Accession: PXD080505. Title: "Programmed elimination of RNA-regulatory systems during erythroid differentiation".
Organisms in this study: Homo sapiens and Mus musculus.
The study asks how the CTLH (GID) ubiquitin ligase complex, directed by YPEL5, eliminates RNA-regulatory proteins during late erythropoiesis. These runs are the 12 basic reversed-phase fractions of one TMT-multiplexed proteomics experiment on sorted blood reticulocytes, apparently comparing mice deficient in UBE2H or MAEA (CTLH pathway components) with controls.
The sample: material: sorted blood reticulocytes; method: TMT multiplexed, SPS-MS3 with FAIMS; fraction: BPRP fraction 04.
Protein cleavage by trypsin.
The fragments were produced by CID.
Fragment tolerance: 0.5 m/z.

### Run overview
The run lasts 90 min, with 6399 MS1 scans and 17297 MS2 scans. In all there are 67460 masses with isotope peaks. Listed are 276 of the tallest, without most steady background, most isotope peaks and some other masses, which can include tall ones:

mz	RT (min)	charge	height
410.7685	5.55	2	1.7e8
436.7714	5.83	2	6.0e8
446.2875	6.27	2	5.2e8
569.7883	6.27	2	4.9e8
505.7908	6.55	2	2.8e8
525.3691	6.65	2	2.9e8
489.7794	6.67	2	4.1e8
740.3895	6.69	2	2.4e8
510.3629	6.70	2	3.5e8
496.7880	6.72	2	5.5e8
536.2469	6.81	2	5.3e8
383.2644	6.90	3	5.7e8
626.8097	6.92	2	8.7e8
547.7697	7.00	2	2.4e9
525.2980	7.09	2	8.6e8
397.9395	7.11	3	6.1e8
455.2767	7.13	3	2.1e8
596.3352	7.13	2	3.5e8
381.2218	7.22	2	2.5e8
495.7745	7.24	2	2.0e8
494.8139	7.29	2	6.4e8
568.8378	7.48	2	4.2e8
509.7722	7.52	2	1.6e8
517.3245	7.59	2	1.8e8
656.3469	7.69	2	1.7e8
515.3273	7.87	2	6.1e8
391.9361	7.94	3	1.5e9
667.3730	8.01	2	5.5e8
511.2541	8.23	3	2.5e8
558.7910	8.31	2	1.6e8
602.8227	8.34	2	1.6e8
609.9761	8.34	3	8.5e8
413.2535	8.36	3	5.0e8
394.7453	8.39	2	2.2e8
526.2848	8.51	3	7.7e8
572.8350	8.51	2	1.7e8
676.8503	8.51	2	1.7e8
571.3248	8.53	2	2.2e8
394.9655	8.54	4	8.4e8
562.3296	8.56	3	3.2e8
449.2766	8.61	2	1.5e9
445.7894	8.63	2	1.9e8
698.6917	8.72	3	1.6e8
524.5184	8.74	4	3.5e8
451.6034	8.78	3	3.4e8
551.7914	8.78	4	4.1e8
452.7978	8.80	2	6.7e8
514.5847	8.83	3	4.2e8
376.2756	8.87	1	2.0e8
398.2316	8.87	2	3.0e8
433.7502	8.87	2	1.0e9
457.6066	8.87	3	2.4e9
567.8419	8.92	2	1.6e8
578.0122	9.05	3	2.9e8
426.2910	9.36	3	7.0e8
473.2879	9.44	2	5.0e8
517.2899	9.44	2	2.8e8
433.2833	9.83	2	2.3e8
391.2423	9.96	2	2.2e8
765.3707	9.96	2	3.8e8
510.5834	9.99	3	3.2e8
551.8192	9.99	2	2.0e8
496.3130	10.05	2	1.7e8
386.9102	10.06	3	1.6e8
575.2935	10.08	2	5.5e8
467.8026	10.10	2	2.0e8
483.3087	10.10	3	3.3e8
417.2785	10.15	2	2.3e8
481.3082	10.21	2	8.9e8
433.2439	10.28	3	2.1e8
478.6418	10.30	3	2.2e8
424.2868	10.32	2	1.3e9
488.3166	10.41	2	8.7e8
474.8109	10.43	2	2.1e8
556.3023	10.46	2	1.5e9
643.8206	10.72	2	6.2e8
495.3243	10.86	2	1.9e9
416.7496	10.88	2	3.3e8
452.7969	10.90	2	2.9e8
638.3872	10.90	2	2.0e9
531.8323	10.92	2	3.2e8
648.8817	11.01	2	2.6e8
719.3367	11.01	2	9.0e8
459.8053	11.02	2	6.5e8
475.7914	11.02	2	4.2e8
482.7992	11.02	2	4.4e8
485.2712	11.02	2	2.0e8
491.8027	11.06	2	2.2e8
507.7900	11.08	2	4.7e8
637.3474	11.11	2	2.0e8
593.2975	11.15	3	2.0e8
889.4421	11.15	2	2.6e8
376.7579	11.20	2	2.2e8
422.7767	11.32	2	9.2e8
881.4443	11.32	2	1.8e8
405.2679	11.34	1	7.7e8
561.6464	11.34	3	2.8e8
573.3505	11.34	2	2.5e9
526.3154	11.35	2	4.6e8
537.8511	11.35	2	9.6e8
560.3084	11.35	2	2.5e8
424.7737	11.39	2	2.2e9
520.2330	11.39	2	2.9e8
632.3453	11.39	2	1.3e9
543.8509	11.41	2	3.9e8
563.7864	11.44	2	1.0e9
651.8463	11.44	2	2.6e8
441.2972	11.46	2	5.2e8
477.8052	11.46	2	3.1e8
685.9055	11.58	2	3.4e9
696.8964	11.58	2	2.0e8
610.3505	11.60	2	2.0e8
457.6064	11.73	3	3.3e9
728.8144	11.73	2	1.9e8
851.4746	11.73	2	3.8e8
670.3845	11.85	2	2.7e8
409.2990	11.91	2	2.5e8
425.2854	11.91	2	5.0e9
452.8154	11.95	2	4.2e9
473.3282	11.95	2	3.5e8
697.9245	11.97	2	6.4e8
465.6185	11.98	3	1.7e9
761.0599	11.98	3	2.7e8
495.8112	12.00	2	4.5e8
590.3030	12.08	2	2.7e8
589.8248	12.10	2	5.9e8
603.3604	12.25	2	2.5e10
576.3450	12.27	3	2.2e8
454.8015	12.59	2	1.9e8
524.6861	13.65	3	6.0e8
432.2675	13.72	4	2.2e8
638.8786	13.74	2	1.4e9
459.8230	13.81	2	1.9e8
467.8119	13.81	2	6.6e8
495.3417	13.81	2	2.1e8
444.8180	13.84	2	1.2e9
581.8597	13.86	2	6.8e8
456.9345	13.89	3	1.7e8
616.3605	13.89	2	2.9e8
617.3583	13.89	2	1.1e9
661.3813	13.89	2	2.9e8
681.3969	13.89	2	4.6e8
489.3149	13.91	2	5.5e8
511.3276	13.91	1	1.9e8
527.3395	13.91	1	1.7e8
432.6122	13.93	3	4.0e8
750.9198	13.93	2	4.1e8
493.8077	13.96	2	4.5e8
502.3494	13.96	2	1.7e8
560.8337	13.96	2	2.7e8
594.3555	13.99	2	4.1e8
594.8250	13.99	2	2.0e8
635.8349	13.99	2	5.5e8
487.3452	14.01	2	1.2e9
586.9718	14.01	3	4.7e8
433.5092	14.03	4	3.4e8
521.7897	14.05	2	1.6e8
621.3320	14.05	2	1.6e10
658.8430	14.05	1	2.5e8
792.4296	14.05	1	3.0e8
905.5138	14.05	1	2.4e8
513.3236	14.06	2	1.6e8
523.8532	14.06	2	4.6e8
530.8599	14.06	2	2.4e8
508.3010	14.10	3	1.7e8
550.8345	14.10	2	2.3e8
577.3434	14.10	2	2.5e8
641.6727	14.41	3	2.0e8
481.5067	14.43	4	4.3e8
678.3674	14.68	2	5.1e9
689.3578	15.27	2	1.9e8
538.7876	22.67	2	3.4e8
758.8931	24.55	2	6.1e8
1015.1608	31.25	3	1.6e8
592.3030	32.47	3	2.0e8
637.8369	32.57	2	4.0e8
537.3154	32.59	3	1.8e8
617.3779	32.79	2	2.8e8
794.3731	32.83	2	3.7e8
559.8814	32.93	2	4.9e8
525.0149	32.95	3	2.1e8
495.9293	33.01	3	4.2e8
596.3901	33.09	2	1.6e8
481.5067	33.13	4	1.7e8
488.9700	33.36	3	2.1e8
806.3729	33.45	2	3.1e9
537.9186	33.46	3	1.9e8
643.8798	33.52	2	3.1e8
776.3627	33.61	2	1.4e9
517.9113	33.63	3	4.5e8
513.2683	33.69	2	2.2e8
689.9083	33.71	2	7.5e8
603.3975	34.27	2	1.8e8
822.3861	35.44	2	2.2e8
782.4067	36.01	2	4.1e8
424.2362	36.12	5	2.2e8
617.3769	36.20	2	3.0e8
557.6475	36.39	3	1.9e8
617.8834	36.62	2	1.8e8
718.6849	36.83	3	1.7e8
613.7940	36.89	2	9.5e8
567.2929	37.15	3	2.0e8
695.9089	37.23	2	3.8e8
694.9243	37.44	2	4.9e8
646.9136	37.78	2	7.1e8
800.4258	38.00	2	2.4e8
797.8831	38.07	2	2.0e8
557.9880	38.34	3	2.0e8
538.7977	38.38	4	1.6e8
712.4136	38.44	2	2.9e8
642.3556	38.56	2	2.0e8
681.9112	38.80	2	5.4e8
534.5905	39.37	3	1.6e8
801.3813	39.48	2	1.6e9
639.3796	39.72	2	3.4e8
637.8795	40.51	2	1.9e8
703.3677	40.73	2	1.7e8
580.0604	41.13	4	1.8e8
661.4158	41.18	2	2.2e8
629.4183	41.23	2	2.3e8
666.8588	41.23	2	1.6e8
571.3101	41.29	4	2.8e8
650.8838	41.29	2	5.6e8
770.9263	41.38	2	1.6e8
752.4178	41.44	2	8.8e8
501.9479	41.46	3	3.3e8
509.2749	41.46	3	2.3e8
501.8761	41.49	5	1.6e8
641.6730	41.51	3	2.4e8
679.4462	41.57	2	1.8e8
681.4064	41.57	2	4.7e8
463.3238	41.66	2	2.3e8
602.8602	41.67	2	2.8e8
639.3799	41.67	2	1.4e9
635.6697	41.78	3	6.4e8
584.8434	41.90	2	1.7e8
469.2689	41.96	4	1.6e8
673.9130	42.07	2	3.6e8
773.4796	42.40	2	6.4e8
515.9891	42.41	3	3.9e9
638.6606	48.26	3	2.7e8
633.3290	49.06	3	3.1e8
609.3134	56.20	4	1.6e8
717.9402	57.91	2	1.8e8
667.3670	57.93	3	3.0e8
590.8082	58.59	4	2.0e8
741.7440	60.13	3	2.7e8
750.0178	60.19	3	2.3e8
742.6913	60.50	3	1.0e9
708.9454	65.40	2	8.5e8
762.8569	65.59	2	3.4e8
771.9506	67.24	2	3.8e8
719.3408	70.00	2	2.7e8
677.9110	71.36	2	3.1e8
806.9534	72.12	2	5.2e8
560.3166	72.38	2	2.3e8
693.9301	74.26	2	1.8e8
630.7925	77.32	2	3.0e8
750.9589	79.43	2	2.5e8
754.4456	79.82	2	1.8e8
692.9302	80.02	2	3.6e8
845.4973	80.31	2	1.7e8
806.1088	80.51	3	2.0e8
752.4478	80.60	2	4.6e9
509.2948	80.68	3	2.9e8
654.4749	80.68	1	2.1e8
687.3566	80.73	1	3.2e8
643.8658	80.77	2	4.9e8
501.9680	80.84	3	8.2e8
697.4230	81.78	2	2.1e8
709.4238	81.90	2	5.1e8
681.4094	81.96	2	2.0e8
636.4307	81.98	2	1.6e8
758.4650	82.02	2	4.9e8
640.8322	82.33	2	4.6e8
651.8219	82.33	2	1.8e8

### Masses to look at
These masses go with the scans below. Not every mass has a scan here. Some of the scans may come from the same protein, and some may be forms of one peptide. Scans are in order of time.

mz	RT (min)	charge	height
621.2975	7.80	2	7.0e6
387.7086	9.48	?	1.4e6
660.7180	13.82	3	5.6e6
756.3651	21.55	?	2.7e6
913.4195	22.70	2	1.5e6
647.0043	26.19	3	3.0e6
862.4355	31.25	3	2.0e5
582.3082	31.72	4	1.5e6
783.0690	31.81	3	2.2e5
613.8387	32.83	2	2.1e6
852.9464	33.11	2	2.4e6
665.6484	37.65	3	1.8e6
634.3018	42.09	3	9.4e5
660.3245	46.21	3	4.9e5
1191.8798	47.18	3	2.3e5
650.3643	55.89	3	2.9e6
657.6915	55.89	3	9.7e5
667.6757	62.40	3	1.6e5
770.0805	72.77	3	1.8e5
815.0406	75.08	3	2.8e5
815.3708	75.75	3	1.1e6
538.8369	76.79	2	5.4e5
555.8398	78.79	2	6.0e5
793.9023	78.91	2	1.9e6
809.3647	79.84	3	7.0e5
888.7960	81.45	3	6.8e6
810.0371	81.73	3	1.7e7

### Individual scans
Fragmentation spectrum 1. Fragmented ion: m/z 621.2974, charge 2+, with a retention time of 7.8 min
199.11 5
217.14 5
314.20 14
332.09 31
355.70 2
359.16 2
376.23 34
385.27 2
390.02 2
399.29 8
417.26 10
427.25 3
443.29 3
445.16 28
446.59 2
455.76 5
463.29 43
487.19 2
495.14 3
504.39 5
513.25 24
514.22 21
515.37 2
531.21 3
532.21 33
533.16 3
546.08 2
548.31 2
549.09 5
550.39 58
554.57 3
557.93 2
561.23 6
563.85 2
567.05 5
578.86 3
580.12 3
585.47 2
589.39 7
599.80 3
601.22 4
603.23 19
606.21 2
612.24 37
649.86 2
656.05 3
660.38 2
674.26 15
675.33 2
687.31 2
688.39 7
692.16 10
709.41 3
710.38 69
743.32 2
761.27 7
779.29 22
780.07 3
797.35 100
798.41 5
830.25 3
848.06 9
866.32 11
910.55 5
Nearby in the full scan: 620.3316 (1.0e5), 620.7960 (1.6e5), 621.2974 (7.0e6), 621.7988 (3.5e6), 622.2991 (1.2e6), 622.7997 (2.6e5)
Peaks accounted for: 376.23 is y1 | 463.29 is y2 | 550.39 is y3 | 710.38 is y4 | 355.70 is y4 2+ | 797.35 is y5 | 399.29 is y5 2+ | 910.55 is y6 | 455.76 is y6 2+ | 513.25 is y7 2+ | 563.85 is y8 2+ | 217.14 is b2 | 332.09 is b3 | 445.16 is b4 | 532.21 is b5 | 692.16 is b6 | 779.29 is b7 | 866.32 is b8 | 199.11 is b2-H2O | 314.20 is b3-H2O | 427.25 is b4-H2O | 674.26 is b6-H2O | 761.27 is b7-H2O | 417.26 is a4 | 612.24 is parent-H2O 2+ | 533.16 is b5 isotope | 675.33 is b6-H2O isotope | 798.41 is y5 isotope
Best hit: DTDLSC(+57.02)SSK(+229.16)
Match confidence: secure
Competing matches: nothing close
Protein: EH domain-binding protein 1-like protein 1 (Ehbp1l1, Q99MS7)

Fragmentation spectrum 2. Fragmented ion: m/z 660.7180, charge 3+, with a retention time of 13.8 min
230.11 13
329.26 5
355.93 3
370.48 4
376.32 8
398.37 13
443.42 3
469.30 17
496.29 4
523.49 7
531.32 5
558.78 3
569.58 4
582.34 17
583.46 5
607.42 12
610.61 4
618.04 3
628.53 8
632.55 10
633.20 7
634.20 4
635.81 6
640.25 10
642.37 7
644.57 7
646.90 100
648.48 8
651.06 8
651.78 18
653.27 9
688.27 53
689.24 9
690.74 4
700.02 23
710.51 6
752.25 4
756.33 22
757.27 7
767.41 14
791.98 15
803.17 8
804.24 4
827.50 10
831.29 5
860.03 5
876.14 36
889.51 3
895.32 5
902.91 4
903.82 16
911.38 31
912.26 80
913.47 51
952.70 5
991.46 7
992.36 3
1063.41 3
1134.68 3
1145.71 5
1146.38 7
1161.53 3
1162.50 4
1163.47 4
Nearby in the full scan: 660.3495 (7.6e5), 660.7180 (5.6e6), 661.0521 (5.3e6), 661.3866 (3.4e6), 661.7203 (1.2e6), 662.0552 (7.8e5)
Peaks accounted for: 376.32 is y4 | 688.27 is y8 | 523.49 is y9 2+ | 558.78 is y10 2+ | 607.42 is y11 2+ | 635.81 is y12 2+ | 700.02 is y14 2+ | 756.33 is y15 2+ | 791.98 is y16 2+ | 827.50 is y17 2+ | 398.37 is b2 | 469.30 is b3 | 582.34 is b4 | 653.27 is b5 | 710.51 is b6 | 767.41 is b7 | 646.90 is b10 2+ | 803.17 is b14 2+ | 860.03 is b16 2+ | 903.82 is b17 2+ | 583.46 is b4 isotope | 689.24 is y8 isotope
Best hit: (+229.16)-PAALAGGPAK(+229.16)PGGTGGSR
Match confidence: secure
Competing matches: nothing close
Protein: Cullin-4A (Cul4a, Q3TCH7)

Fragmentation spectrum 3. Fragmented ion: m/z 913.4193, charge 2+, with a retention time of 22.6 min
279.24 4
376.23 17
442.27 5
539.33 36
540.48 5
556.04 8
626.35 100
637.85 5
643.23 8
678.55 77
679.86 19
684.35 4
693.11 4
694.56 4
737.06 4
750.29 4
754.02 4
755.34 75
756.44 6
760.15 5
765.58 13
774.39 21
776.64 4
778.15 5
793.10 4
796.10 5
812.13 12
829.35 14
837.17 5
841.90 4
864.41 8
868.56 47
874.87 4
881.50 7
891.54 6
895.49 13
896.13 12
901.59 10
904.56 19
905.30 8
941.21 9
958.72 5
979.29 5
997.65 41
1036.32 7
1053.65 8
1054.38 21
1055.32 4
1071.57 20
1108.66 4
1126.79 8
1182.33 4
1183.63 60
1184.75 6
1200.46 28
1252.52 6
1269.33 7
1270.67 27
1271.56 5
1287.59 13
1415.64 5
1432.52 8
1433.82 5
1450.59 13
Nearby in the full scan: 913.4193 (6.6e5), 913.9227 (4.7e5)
Peaks accounted for: 376.23 is y1 | 539.33 is y2 | 626.35 is y3 | 755.34 is y4 | 868.56 is y5 | 997.65 is y6 | 1183.63 is y8 | 1270.67 is y9 | 693.11 is y10 2+ | 774.39 is y11 2+ | 279.24 is b2 | 442.27 is b3 | 643.23 is b5 | 829.35 is b7 | 1071.57 is b9 | 1200.46 is b10 | 1287.59 is b11 | 1450.59 is b12 | 1108.66 is y7-H2O | 765.58 is y11-H2O 2+ | 1054.38 is b9-NH3 | 1432.52 is b12-H2O | 904.56 is parent-H2O 2+ | 905.30 is parent-NH3 2+ | 540.48 is y2 isotope | 756.44 is y4 isotope | 1055.32 is b9-NH3 isotope | 1184.75 is y8 isotope | 1271.56 is y9 isotope
Best hit: YDYNSGEELESYK(+229.16)
Match confidence: secure
Competing matches: nothing close
Protein: Serine-threonine kinase receptor-associated protein (Strap, Q9Z1Z2)

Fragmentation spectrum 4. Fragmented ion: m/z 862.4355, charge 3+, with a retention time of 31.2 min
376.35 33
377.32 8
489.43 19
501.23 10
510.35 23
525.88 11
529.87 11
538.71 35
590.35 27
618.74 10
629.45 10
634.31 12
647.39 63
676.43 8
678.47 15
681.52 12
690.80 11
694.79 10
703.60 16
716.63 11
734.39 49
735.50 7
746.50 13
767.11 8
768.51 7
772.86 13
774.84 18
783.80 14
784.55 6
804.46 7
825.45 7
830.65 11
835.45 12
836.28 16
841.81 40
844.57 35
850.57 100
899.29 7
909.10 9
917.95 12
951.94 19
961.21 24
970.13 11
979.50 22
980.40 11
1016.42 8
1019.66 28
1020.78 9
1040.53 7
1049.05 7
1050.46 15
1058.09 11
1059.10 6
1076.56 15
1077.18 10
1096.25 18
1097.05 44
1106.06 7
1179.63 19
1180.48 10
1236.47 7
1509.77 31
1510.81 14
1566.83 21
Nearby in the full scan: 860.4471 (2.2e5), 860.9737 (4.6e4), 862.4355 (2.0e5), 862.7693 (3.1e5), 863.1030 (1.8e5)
Peaks accounted for: 376.35 is y1 | 489.43 is y2 | 590.35 is y3 | 734.39 is y5 | 835.45 is y6 | 1019.66 is y8 | 510.35 is y8 2+ | 1076.56 is y9 | 538.71 is y9 2+ | 768.51 is y14 2+ | 1058.09 is y19 2+ | 634.31 is b3 | 979.50 is b6 | 1050.46 is b7 | 1179.63 is b8 | 1236.47 is b9 | 690.80 is b11 2+ | 1509.77 is b12 | 1566.83 is b13 | 783.80 is b13 2+ | 970.13 is b17 2+ | 629.45 is y4-H2O | 746.50 is b12-H2O 2+ | 961.21 is b17-H2O 2+ | 647.39 is y4 or b10 2+ | 377.32 is y1 isotope | 735.50 is y5 isotope | 980.40 is b6 isotope | 1020.78 is y8 isotope | 1180.48 is b8 isotope | 1510.81 is b12 isotope
Best hit: (+229.16)-QLYC(+57.02)GQAEGGSEGPSTSGTLK(+229.16)
Match confidence: secure
Competing matches: nothing close
Protein: Band 3 anion transport protein (Slc4a1, P04919)

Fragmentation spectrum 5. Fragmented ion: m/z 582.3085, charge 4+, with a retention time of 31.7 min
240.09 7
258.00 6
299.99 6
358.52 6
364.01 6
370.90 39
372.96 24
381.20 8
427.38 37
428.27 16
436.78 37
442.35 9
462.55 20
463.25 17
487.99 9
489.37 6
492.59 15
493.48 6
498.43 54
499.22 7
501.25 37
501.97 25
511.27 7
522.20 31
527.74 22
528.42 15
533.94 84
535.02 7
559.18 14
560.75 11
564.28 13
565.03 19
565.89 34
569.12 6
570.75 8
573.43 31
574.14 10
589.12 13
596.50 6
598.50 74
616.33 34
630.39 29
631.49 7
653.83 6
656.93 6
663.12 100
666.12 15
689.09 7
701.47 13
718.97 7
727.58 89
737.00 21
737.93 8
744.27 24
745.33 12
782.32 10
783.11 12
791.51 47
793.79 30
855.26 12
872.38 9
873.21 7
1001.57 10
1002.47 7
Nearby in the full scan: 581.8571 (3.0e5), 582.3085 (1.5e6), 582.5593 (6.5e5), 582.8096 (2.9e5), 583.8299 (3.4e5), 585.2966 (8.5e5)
Peaks accounted for: 370.90 is y4 2+ | 427.38 is y5 2+ | 498.43 is y7 2+ | 533.94 is y8 2+ | 598.50 is y9 2+ | 663.12 is y10 2+ | 442.35 is y10 3+ | 727.58 is y11 2+ | 791.51 is y12 2+ | 570.75 is y13 3+ | 616.33 is b3 | 744.27 is b4 | 872.38 is b5 | 1001.57 is b6 | 630.39 is b8 2+ | 666.12 is b9 2+ | 701.47 is b10 2+ | 737.00 is b11 2+ | 793.79 is b12 2+ | 653.83 is y10-H2O 2+ | 656.93 is b9-H2O 2+ | 855.26 is y13 2+ or b5-NH3 | 745.33 is b4 isotope | 1002.47 is b6 isotope
Best hit: (+229.16)-EEQQQEEEAAALVQHK(+229.16) via the M+1 peak
Match confidence: secure
Competing matches: nothing close
Protein: WD repeat-containing protein 91 (Wdr91, Q7TMQ7)

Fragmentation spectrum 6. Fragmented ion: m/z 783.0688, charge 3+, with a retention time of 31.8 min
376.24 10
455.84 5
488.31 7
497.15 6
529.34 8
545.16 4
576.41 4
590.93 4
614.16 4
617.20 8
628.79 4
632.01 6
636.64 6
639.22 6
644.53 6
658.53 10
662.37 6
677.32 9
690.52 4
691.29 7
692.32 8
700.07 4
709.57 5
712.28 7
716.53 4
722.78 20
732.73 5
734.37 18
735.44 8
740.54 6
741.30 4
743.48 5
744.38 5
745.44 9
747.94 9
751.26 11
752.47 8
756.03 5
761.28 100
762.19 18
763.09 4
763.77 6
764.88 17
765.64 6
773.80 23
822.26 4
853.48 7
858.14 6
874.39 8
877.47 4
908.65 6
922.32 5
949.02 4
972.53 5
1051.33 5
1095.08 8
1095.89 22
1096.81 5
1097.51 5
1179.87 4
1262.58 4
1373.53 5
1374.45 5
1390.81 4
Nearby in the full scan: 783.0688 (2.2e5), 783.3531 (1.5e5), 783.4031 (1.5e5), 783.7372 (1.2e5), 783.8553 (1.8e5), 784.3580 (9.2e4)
Peaks accounted for: 376.24 is y1 | 740.54 is y4 | 853.48 is y5 | 488.31 is b2 | 712.28 is b10 2+ | 747.94 is b11 2+
Best hit: (+229.16)-EEQQQEEEAAALVQHK(+229.16) with a sodium ion in place of a proton (+21.982 Da); the site is not settled
Match confidence: uncertain
Competing matches: nothing close
Protein: WD repeat-containing protein 91 (Wdr91, Q7TMQ7), if the peptide is right

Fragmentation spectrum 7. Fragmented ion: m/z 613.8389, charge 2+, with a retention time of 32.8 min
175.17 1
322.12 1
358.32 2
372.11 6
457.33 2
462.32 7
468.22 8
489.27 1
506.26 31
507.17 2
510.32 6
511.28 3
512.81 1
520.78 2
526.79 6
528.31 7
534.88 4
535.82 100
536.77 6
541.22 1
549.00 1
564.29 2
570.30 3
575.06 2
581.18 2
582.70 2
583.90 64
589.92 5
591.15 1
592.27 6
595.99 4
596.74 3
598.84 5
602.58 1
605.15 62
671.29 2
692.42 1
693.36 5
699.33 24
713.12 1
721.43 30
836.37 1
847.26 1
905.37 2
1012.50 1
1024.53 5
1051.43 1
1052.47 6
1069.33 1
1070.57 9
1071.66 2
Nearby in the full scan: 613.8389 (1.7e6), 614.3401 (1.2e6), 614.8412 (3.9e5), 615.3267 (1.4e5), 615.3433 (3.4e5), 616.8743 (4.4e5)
Peaks accounted for: 506.26 is y4 | 358.32 is b1 | 570.30 is b3 | 721.43 is b4 | 905.37 is b6 | 1052.47 is b7 | 693.36 is a4 | 1024.53 is a7 | 605.15 is parent-H2O 2+ | 507.17 is y4 isotope
Best hit: (+229.16)-QVLEPSFR with a sodium ion in place of a proton (+21.982 Da); the site is not settled
Match confidence: probable
Competing matches: nothing close
Protein: Elongation factor 1-gamma (Eef1g, Q9D8N0)

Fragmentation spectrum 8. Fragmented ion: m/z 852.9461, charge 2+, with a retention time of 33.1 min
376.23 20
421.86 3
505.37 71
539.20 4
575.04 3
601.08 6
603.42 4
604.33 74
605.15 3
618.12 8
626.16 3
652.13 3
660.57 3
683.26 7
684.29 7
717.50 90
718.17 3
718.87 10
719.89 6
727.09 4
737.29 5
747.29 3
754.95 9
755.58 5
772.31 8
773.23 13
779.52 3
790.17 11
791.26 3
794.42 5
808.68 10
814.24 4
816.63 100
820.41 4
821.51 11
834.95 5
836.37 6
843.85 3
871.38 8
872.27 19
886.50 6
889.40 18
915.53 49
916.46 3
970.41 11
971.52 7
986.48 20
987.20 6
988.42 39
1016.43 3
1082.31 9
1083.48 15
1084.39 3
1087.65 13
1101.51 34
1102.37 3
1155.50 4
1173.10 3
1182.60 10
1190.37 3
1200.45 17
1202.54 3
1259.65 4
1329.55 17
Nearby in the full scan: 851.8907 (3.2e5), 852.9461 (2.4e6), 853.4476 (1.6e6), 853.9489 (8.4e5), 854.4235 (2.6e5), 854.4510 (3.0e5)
Peaks accounted for: 376.23 is y1 | 505.37 is y2 | 604.33 is y3 | 717.50 is y4 | 816.63 is y5 | 915.53 is y6 | 986.48 is y7 | 1087.65 is y8 | 1202.54 is y9 | 1259.65 is y10 | 618.12 is b6 | 790.17 is b8 | 889.40 is b9 | 988.42 is b10 | 1101.51 is b11 | 1200.45 is b12 | 1329.55 is b13 | 601.08 is b6-NH3 | 772.31 is b8-H2O | 773.23 is b8-NH3 | 871.38 is b9-H2O | 872.27 is b9-NH3 | 970.41 is b10-H2O | 1083.48 is b11-H2O | 1182.60 is b12-H2O | 605.15 is y3 isotope | 791.26 is b8 isotope | 916.46 is y6 isotope | 971.52 is b10-H2O isotope | 1102.37 is b11 isotope
Best hit: TNDDGDTAVVIVEK(+229.16)
Match confidence: secure
Competing matches: nothing close
Protein: Syntaxin-2 (Stx2, Q80W45)

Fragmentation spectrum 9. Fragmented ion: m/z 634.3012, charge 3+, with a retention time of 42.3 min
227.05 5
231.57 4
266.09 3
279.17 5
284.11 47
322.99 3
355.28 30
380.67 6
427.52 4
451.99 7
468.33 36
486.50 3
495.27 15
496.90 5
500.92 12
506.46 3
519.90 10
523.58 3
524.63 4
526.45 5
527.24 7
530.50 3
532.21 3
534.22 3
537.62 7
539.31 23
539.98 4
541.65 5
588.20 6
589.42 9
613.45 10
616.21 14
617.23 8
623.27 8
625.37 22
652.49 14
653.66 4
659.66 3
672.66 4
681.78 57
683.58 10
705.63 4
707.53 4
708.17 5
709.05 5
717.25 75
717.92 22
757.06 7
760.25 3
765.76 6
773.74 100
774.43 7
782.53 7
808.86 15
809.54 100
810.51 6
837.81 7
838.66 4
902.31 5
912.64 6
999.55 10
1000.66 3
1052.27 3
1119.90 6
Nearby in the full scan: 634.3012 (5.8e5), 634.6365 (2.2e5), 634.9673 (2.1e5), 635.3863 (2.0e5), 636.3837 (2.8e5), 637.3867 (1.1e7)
Peaks accounted for: 284.11 is y3 | 355.28 is y4 | 468.33 is y5 | 539.31 is y6 | 652.49 is y7 | 912.64 is y9 | 999.55 is y10 | 495.27 is b8 2+ | 625.37 is b10 2+ | 681.78 is b11 2+ | 717.25 is b12 2+ | 773.74 is b13 2+ | 809.54 is b14 2+ | 616.21 is b10-H2O 2+ | 653.66 is y7 isotope | 1000.66 is y10 isotope
Best hit: (+229.16)-GDQDDAASMELALAGAH
Match confidence: secure
Competing matches: nothing close
Protein: NmrA-like family domain-containing protein 1 (Nmral1, Q8K2T1)

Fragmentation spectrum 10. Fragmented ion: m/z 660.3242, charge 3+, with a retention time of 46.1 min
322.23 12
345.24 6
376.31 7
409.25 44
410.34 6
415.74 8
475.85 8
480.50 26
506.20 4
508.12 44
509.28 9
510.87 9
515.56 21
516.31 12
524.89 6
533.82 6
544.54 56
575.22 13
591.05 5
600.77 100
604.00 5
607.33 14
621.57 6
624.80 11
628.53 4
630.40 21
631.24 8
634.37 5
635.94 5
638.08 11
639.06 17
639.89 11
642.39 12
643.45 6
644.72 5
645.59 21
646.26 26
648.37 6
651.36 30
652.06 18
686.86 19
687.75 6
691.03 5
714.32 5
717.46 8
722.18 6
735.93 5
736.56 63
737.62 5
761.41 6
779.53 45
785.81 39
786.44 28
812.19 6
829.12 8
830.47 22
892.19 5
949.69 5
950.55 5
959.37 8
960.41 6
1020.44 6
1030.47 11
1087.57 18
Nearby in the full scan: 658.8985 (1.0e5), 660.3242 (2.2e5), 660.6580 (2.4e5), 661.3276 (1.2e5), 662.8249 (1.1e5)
Peaks accounted for: 322.23 is y2 | 409.25 is y3 | 508.12 is y4 | 607.33 is y5 | 779.53 is y7 | 510.87 is y10 2+ | 575.22 is y11 2+ | 717.46 is b4 | 830.47 is b5 | 959.37 is b6 | 480.50 is b6 2+ | 1030.47 is b7 | 1087.57 is b8 | 544.54 is b8 2+ | 600.77 is b9 2+ | 686.86 is b11 2+ | 736.56 is b12 2+ | 785.81 is b13 2+ | 761.41 is y7-H2O | 410.34 is y3 isotope | 509.28 is y4 isotope | 960.41 is b6 isotope
Best hit: (+229.16)-ENDEIEAGIDGVVSM(+15.99)R
Match confidence: secure
Competing matches: nothing close
Protein: Oxaloacetate tautomerase FAHD1, mitochondrial (Fahd1, Q8R0F8)

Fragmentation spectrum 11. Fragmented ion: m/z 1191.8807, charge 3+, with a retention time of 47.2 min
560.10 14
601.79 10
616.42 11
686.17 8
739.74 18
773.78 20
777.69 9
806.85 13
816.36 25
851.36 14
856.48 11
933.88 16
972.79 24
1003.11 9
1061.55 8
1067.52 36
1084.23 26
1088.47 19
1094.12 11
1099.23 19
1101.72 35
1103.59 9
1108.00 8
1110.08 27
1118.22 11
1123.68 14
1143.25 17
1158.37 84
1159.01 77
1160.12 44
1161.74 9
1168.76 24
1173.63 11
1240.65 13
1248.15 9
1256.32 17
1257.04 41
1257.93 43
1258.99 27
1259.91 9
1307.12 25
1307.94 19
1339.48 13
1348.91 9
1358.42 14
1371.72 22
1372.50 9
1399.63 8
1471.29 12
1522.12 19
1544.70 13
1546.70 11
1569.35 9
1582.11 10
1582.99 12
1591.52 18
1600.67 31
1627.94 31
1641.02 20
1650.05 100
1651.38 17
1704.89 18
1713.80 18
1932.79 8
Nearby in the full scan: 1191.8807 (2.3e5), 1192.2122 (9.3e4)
Peaks accounted for: 1061.55 is y9 | 1257.93 is y11 | 1371.72 is y12 | 851.36 is b6 | 972.79 is b15 2+ | 1101.72 is b17 2+ | 1158.37 is b18 2+ | 1257.04 is b20 2+ | 1307.12 is b21 2+ | 1650.05 is b27 2+ | 1713.80 is b28 2+ | 1240.65 is y11-NH3 | 1641.02 is b27-H2O 2+ | 1704.89 is b28-H2O 2+ | 1600.67 is y27 2+ or b26 2+ | 1258.99 is y11 isotope
Best hit: (+229.16)-GSSYQVM(+15.99)DHLDYSTNEENPVTTDEQIVQQ via the M+1 peak
Match confidence: probable
Competing matches: nothing close
Protein: Signal peptide peptidase-like 2A (Sppl2a, Q9JJF9)

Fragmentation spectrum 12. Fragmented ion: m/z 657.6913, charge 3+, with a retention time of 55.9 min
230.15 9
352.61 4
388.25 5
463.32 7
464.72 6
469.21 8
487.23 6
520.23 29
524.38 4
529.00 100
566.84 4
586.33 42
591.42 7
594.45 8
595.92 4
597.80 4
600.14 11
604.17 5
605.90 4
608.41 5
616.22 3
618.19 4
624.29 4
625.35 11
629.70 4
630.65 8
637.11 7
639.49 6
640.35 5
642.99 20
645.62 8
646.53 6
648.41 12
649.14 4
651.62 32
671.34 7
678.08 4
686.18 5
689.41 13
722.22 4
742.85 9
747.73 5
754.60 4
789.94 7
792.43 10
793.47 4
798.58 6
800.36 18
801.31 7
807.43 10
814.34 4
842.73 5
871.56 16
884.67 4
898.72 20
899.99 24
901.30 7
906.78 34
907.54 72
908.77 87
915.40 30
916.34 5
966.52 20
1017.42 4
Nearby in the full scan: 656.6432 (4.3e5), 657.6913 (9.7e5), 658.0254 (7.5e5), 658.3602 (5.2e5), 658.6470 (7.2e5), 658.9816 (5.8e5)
Peaks accounted for: no ion series assigned
Best hit: unassigned

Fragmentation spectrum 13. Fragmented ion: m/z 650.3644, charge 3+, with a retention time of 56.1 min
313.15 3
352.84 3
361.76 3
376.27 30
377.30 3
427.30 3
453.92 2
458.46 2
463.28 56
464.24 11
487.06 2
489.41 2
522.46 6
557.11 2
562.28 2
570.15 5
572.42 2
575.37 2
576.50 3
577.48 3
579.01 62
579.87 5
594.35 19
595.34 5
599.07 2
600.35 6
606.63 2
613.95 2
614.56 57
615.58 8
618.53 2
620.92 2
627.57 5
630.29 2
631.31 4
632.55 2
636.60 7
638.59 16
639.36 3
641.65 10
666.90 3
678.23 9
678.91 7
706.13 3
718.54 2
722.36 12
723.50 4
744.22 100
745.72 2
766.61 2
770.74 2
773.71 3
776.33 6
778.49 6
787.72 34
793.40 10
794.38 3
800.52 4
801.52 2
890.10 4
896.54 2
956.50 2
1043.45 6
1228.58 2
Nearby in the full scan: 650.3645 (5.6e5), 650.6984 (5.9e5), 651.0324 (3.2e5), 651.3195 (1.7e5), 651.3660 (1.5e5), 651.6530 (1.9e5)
Peaks accounted for: 376.27 is y1 | 463.28 is y2 | 594.35 is y3 | 722.36 is y4 | 361.76 is y4 2+ | 793.40 is y5 | 575.37 is y8 2+ | 600.35 is b4 | 800.52 is b6 | 1043.45 is b8 | 579.01 is b9 2+ | 614.56 is b10 2+ | 678.23 is b11 2+ | 744.22 is b12 2+ | 787.72 is b13 2+ | 377.30 is y1 isotope | 464.24 is y2 isotope | 595.34 is y3 isotope | 723.50 is y4 isotope | 794.38 is y5 isotope | 801.52 is b6 isotope
Best hit: (+229.16)-GTVLAEDQLAQMSK(+229.16)
Match confidence: secure
Competing matches: nothing close
Protein: Vacuolar-sorting protein SNF8 (Snf8, Q9CZ28)

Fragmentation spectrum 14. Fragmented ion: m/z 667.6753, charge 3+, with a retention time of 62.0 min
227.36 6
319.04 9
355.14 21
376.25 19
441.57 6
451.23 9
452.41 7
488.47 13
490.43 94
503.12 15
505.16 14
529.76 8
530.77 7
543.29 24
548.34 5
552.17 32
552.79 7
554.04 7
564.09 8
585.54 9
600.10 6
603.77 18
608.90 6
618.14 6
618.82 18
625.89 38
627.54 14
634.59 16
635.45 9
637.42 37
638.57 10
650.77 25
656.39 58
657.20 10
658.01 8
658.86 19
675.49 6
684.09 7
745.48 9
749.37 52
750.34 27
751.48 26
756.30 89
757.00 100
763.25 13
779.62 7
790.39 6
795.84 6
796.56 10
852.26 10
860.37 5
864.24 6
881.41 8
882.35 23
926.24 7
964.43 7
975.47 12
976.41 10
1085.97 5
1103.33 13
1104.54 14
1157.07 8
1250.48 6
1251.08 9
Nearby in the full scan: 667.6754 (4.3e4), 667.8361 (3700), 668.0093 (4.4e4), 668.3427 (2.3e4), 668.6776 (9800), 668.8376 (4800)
Peaks accounted for: 376.25 is y1 | 490.43 is y2 | 637.42 is y3 | 751.48 is y4 | 749.37 is b4 | 975.47 is b6 | 488.47 is b6 2+ | 552.17 is b7 2+ | 1250.48 is b8 | 625.89 is b8 2+ | 756.30 is b10 2+ | 881.41 is y5-NH3 | 675.49 is y9-H2O 2+ | 543.29 is b7-H2O 2+ | 638.57 is y3 isotope | 750.34 is b4 isotope
Best hit: (+229.16)-QEFDPEQFNFNK(+229.16)
Match confidence: secure
Competing matches: nothing close
Protein: GDP-D-glucose phosphorylase 1 (Gdpgp1, Q3TLS3)

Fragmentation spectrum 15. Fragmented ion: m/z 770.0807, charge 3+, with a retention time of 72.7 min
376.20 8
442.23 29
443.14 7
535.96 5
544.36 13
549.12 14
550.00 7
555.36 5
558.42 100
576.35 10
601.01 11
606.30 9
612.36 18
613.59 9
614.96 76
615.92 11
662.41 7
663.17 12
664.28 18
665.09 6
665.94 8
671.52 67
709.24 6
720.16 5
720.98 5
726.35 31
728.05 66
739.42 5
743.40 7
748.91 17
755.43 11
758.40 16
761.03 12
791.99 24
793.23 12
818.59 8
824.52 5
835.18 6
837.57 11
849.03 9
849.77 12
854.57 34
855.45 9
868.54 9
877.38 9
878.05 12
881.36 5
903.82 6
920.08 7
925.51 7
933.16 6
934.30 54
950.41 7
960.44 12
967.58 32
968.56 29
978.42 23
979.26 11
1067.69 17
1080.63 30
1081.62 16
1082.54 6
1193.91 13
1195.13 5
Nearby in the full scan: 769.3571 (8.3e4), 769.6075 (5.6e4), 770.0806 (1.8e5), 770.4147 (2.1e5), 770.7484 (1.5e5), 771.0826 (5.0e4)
Peaks accounted for: 442.23 is y4 | 555.36 is y5 | 612.36 is y6 | 726.35 is y7 | 854.57 is y8 | 967.58 is y9 | 1080.63 is y10 | 665.94 is y12 2+ | 758.40 is y14 2+ | 664.28 is b4 | 978.42 is b7 | 558.42 is b8 2+ | 614.96 is b9 2+ | 671.52 is b10 2+ | 728.05 is b11 2+ | 791.99 is b12 2+ | 849.03 is b13 2+ | 877.38 is b14 2+ | 934.30 is b15 2+ | 1067.69 is b18 2+ | 960.44 is b7-H2O | 662.41 is b10-H2O 2+ | 868.54 is b14-H2O 2+ | 549.12 is b3 or y15 3+ | 443.14 is y4 isotope | 665.09 is b4 isotope | 855.45 is y8 isotope | 979.26 is b7 isotope | 1081.62 is y10 isotope
Best hit: (+229.16)-GFDDEANHLLLQNGLPAVR
Match confidence: secure
Competing matches: nothing close
Protein: T-complex protein 1 subunit epsilon (Cct5, P80316)

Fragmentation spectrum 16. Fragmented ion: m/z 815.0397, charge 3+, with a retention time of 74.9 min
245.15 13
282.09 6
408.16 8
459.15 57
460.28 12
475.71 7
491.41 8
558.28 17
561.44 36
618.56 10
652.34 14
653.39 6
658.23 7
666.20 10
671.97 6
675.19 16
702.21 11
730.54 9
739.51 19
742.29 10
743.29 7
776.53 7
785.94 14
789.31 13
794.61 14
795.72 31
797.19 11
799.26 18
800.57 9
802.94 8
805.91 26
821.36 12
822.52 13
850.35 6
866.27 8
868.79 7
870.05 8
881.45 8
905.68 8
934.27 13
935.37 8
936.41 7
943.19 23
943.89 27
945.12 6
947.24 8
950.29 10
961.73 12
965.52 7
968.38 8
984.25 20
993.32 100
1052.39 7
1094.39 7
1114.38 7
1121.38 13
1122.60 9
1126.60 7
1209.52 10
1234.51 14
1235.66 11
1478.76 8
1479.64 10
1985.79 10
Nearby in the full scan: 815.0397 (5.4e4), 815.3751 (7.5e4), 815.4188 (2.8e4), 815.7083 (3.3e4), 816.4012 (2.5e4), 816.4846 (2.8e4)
Peaks accounted for: 459.15 is y4 | 558.28 is y5 | 965.52 is y8 | 1094.39 is y9 | 1209.52 is y10 | 950.29 is b6 | 475.71 is b6 2+ | 1121.38 is b8 | 561.44 is b8 2+ | 1234.51 is b9 | 675.19 is b10 2+ | 1478.76 is b11 | 943.89 is b14 2+ | 993.32 is b15 2+ | 947.24 is y8-H2O | 666.20 is b10-H2O 2+ | 870.05 is b13-H2O 2+ | 934.27 is b14-H2O 2+ | 821.36 is b5 or b12 2+ | 460.28 is y4 isotope | 1235.66 is b9 isotope
Best hit: (+229.16)-VTFDEENGLDEYDEVPM(+15.99)PV
Match confidence: probable
Competing matches: nothing close
Protein: Band 3 anion transport protein (Slc4a1, P04919)

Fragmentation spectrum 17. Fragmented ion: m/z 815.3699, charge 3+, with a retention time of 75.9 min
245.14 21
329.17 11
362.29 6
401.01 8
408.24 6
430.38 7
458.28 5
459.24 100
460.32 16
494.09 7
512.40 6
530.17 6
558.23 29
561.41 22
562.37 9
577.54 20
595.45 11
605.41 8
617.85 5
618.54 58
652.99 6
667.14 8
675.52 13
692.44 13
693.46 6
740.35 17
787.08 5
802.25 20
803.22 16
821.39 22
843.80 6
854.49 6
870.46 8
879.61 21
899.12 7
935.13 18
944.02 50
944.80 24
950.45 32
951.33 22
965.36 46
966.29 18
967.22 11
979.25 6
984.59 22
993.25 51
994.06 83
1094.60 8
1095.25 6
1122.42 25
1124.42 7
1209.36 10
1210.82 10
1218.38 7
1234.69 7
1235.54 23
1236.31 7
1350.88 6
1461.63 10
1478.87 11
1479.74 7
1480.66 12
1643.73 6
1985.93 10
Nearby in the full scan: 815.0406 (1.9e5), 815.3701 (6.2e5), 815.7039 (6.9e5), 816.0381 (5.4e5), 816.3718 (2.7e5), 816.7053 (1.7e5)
Against scan 16, the neutral mass is about 0.99 Da heavier. The peaks in common include scan 16's b6, b10 2+, b14 2+, b15 2+, y4, y5, y8 and y10.
Peaks accounted for: 362.29 is y3 | 459.24 is y4 | 558.23 is y5 | 802.25 is y7 | 965.36 is y8 | 1209.36 is y10 | 329.17 is b1 | 430.38 is b2 | 692.44 is b4 | 821.39 is b5 | 950.45 is b6 | 1122.42 is b8 | 1235.54 is b9 | 618.54 is b9 2+ | 675.52 is b10 2+ | 740.35 is b11 2+ | 879.61 is b13 2+ | 944.02 is b14 2+ | 1985.93 is b15 | 993.25 is b15 2+ | 1461.63 is b11-H2O | 870.46 is b13-H2O 2+ | 935.13 is b14-H2O 2+ | 984.59 is b15-H2O 2+ | 460.32 is y4 isotope | 693.46 is b4 isotope | 951.33 is b6 isotope | 966.29 is y8 isotope
Best hit: (+229.16)-VTFDEEN(+0.98)GLDEYDEVPM(+15.99)PV
Match confidence: probable
Competing matches: nothing close
Protein: Band 3 anion transport protein (Slc4a1, P04919)

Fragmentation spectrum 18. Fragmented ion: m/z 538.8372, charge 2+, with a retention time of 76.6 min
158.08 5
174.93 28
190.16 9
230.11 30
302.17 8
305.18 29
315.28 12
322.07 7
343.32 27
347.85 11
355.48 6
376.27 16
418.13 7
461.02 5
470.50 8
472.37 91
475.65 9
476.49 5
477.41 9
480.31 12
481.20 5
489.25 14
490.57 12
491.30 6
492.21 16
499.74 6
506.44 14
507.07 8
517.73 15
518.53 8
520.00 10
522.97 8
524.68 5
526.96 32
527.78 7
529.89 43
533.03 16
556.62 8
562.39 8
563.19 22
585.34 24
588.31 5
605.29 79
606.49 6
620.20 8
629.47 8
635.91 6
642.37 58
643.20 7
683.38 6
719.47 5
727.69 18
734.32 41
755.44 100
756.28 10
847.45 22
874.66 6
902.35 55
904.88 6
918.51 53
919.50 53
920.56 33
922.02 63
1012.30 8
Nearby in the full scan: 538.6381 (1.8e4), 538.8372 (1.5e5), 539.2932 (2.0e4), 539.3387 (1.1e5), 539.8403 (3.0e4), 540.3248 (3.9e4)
Peaks accounted for: 174.93 is y1 | 322.07 is y2 | 492.21 is y4 | 605.29 is y5 | 734.32 is y6 | 343.32 is b1 | 472.37 is b2 | 585.34 is b3 | 642.37 is b4 | 755.44 is b5 | 902.35 is b6 | 158.08 is y1-NH3 | 305.18 is y2-NH3 | 418.13 is y3-NH3 | 588.31 is y5-NH3 | 315.28 is a1 | 529.89 is parent-H2O 2+ | 643.20 is b4 isotope | 756.28 is b5 isotope
Best hit: (+229.16)-LELGLFR
Match confidence: secure
Competing matches: nothing close
Protein: GDP-D-glucose phosphorylase 1 (Gdpgp1, Q3TLS3)

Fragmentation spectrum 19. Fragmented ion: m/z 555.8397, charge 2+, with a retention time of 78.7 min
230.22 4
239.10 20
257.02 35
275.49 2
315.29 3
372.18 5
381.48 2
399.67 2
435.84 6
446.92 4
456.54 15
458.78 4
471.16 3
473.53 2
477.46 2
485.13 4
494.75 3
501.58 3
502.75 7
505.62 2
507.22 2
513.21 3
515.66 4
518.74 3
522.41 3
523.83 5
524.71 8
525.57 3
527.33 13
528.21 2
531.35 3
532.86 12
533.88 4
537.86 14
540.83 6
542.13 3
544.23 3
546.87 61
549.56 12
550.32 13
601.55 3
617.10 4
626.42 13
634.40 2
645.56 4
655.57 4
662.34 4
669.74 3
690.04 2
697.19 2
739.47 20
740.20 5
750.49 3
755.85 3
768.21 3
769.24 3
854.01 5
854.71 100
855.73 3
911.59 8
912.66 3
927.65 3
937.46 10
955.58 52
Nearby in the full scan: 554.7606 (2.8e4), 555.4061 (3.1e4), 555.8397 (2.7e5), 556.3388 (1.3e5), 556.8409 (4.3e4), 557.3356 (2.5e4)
Peaks accounted for: 257.02 is y2 | 372.18 is y3 | 456.54 is b2 | 626.42 is b4 | 739.47 is b5 | 854.71 is b6 | 955.58 is b7 | 239.10 is y2-H2O | 750.49 is y7-H2O | 937.46 is b7-H2O | 315.29 is a1 | 546.87 is parent-H2O 2+ | 855.73 is b6 isotope
Best hit: (+229.16)-ILGLLDTH
Match confidence: secure
Competing matches: nothing close
Protein: Elongation factor 1-gamma (Eef1g, Q9D8N0)

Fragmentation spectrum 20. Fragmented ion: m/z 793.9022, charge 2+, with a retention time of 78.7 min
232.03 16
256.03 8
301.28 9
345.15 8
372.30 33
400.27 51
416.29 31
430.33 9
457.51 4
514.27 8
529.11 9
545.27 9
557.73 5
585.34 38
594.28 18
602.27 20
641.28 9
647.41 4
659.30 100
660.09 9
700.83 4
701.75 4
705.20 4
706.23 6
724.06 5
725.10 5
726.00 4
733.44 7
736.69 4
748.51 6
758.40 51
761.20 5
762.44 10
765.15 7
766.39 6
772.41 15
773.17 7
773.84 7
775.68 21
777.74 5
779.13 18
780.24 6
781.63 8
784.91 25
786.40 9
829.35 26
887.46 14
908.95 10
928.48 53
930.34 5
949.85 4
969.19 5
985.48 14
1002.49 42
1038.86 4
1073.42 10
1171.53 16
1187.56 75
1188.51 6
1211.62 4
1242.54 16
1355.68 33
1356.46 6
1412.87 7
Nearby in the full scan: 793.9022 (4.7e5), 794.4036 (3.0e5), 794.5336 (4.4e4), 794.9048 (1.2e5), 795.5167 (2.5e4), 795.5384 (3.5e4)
Peaks accounted for: no ion series assigned
Best hit: no reliable match

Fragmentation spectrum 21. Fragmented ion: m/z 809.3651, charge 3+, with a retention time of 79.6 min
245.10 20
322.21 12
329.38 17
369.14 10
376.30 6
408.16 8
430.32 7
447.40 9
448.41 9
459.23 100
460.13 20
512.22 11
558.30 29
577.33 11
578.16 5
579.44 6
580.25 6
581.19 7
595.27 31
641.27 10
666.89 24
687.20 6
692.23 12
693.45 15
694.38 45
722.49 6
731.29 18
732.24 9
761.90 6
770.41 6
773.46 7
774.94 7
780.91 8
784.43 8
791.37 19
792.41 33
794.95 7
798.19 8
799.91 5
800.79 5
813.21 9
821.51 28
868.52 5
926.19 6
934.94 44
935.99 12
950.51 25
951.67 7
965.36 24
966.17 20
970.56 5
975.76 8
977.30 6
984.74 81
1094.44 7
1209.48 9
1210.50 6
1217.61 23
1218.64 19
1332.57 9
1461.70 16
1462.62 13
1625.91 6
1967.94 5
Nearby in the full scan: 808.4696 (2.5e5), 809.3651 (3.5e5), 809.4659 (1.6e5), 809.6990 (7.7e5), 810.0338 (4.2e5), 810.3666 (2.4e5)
Relative to scan 16, the neutral mass is about 17.02 Da lighter. Shared peaks include scan 16's b6, y4, y5, y8, y9 and y10. Shifted by that mass, divided by the ion's charge: scan 16's b9 to 1217.61, b10 2+ to 666.89, b11 to 1461.70, b14 2+ to 934.94, b15 2+ to 984.74.
Peaks accounted for: 459.23 is y4 | 558.30 is y5 | 965.36 is y8 | 1094.44 is y9 | 1209.48 is y10 | 329.38 is b1 | 430.32 is b2 | 577.33 is b3 | 821.51 is b5 | 950.51 is b6 | 1217.61 is b9 | 1332.57 is b10 | 666.89 is b10 2+ | 1461.70 is b11 | 731.29 is b11 2+ | 813.21 is b12 2+ | 934.94 is b14 2+ | 1967.94 is b15 | 984.74 is b15 2+ | 784.43 is y7-H2O | 722.49 is b11-H2O 2+ | 460.13 is y4 isotope | 578.16 is b3 isotope | 951.67 is b6 isotope | 1210.50 is y10 isotope | 1218.64 is b9 isotope | 1462.62 is b11 isotope
Best hit: (+229.16)-VTFDEEN(-17.03)GLDEYDEVPM(+15.99)PV
Match confidence: favoured
Competing matches: nothing close
Protein: Band 3 anion transport protein (Slc4a1, P04919), if the peptide is right

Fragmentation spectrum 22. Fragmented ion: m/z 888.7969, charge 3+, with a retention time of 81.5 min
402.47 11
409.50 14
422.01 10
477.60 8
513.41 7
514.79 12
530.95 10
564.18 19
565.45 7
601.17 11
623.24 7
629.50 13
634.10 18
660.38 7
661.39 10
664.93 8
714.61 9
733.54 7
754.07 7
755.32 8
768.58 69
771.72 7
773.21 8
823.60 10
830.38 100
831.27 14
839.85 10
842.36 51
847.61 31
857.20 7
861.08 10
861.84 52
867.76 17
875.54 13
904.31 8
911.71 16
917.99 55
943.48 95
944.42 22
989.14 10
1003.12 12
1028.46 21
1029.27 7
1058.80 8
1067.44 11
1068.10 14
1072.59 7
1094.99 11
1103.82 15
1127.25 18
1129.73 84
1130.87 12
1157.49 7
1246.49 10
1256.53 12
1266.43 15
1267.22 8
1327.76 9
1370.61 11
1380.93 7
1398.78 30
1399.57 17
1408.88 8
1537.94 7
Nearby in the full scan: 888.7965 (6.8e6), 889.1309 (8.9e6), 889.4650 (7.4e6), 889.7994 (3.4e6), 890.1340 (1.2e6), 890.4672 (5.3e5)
Peaks accounted for: 773.21 is y6 | 830.38 is y7 | 943.48 is y8 | 1129.73 is y9 | 565.45 is y9 2+ | 1266.43 is y10 | 634.10 is y10 2+ | 1408.88 is y12 | 1537.94 is y13 | 911.71 is y15 2+ | 601.17 is b3 | 842.36 is b5 | 1028.46 is b6 | 1256.53 is b8 | 1327.76 is b9 | 1398.78 is b10 | 768.58 is b11 2+ | 861.84 is b12 2+ | 917.99 is b13 2+ | 1003.12 is b15 2+ | 1067.44 is b16 2+ | 755.32 is y6-H2O | 831.27 is y7 isotope | 944.42 is y8 isotope | 1029.27 is b6 isotope | 1130.87 is y9 isotope
Best hit: (+229.16)-NQELQWVEAAHWIGLEENLR
Match confidence: secure
Competing matches: nothing close
Protein: Band 3 anion transport protein (Slc4a1, P04919)

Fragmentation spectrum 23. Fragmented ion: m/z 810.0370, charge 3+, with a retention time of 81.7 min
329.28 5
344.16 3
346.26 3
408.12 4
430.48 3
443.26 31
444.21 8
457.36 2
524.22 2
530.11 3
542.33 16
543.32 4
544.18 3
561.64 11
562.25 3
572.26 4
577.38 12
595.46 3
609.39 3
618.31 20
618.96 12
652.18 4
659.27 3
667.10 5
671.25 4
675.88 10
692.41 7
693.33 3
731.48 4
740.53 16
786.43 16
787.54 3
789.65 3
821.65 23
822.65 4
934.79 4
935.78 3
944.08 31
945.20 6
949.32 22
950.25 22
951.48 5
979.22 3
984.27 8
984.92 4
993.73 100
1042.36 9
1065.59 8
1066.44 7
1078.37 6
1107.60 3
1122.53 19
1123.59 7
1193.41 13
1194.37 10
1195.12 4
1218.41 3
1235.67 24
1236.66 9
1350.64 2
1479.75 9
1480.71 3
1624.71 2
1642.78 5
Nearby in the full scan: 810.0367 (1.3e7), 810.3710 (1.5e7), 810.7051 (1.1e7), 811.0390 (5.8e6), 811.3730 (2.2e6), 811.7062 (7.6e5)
Relative to scan 17, this peptide measures about 16.00 Da lighter. Shared peaks include that scan's b4, b8, b9, b9 2+, b10 2+, b11 2+, b14 2+ and b15 2+. Moved by the same mass: that scan's y3 to 346.26, y4 to 443.26, y5 to 542.33, y7 to 786.43, y8 to 949.32.
Peaks accounted for: 346.26 is y3 | 443.26 is y4 | 542.33 is y5 | 671.25 is y6 | 786.43 is y7 | 949.32 is y8 | 1078.37 is y9 | 1193.41 is y10 | 329.28 is b1 | 430.48 is b2 | 577.38 is b3 | 692.41 is b4 | 1065.59 is b7 | 1122.53 is b8 | 1235.67 is b9 | 618.31 is b9 2+ | 1350.64 is b10 | 675.88 is b10 2+ | 1479.75 is b11 | 740.53 is b11 2+ | 1642.78 is b12 | 944.08 is b14 2+ | 993.73 is b15 2+ | 1042.36 is b16 2+ | 1107.60 is b17 2+ | 609.39 is b9-H2O 2+ | 1624.71 is b12-H2O | 821.65 is b5 or b12 2+ | 444.21 is y4 isotope | 543.32 is y5 isotope | 693.33 is b4 isotope | 787.54 is y7 isotope | 1123.59 is b8 isotope | 1194.37 is y10 isotope | 1236.66 is b9 isotope | 1480.71 is b11 isotope
Best hit: (+229.16)-VTFDEEN(+0.98)GLDEYDEVPMPV
Match confidence: favoured
Competing matches: nothing close
Protein: Band 3 anion transport protein (Slc4a1, P04919), if the peptide is right

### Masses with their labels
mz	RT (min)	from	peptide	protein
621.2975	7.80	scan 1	DTDLSC(+57.02)SSK(+229.16)	Ehbp1l1
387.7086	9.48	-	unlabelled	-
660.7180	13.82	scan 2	(+229.16)-PAALAGGPAK(+229.16)PGGTGGSR	Cul4a
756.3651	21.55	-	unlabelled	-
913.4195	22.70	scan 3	YDYNSGEELESYK(+229.16)	Strap
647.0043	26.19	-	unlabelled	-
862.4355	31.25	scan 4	(+229.16)-QLYC(+57.02)GQAEGGSEGPSTSGTLK(+229.16)	Slc4a1
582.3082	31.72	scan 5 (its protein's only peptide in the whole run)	(+229.16)-EEQQQEEEAAALVQHK(+229.16) via the M+1 peak	Wdr91 (rests on one peptide)
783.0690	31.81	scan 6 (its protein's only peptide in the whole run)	(+229.16)-EEQQQEEEAAALVQHK(+229.16), carrying a sodium ion in place of a proton (+21.982 Da) at an undetermined site (only a guess)	Wdr91, if the peptide is right (rests on one peptide)
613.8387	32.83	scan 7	(+229.16)-QVLEPSFR with a sodium ion in place of a proton (+21.982 Da); the site is not settled	Eef1g
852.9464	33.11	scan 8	TNDDGDTAVVIVEK(+229.16)	Stx2
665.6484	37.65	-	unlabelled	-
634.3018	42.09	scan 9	(+229.16)-GDQDDAASMELALAGAH	Nmral1
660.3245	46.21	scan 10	(+229.16)-ENDEIEAGIDGVVSM(+15.99)R	Fahd1
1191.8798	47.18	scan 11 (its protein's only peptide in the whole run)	(+229.16)-GSSYQVM(+15.99)DHLDYSTNEENPVTTDEQIVQQ via the M+1 peak	Sppl2a (rests on one peptide)
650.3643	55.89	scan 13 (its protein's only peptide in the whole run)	(+229.16)-GTVLAEDQLAQMSK(+229.16)	Snf8 (rests on one peptide)
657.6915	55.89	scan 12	unlabelled	-
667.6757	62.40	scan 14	(+229.16)-QEFDPEQFNFNK(+229.16)	Gdpgp1
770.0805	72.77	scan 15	(+229.16)-GFDDEANHLLLQNGLPAVR	Cct5
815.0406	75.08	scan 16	(+229.16)-VTFDEENGLDEYDEVPM(+15.99)PV	Slc4a1
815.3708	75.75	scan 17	(+229.16)-VTFDEEN(+0.98)GLDEYDEVPM(+15.99)PV	Slc4a1
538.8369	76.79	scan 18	(+229.16)-LELGLFR	Gdpgp1
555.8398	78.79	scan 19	(+229.16)-ILGLLDTH	Eef1g
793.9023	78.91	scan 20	unlabelled	-
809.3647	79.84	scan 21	(+229.16)-VTFDEEN(-17.03)GLDEYDEVPM(+15.99)PV (uncertain)	Slc4a1, if the peptide is right
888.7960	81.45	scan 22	(+229.16)-NQELQWVEAAHWIGLEENLR	Slc4a1
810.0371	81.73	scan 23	(+229.16)-VTFDEEN(+0.98)GLDEYDEVPMPV (uncertain)	Slc4a1, if the peptide is right

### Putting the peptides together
- Scans 4, 16, 17 and 22: 3 peptides of Band 3 anion transport protein (Slc4a1, P04919). These scans cover residues 84-103, 212-232 and 911-929 of its 929 residues. Scans 21 and 23 may belong here too.
- Scans 7 and 19: 2 peptides of Elongation factor 1-gamma (Eef1g, Q9D8N0). These scans cover residues 138-145 and 174-181 of its 437 residues.
- Scans 14 and 18: 2 peptides of GDP-D-glucose phosphorylase 1 (Gdpgp1, Q3TLS3). These scans cover residues 71-77 and 117-128 of its 386 residues.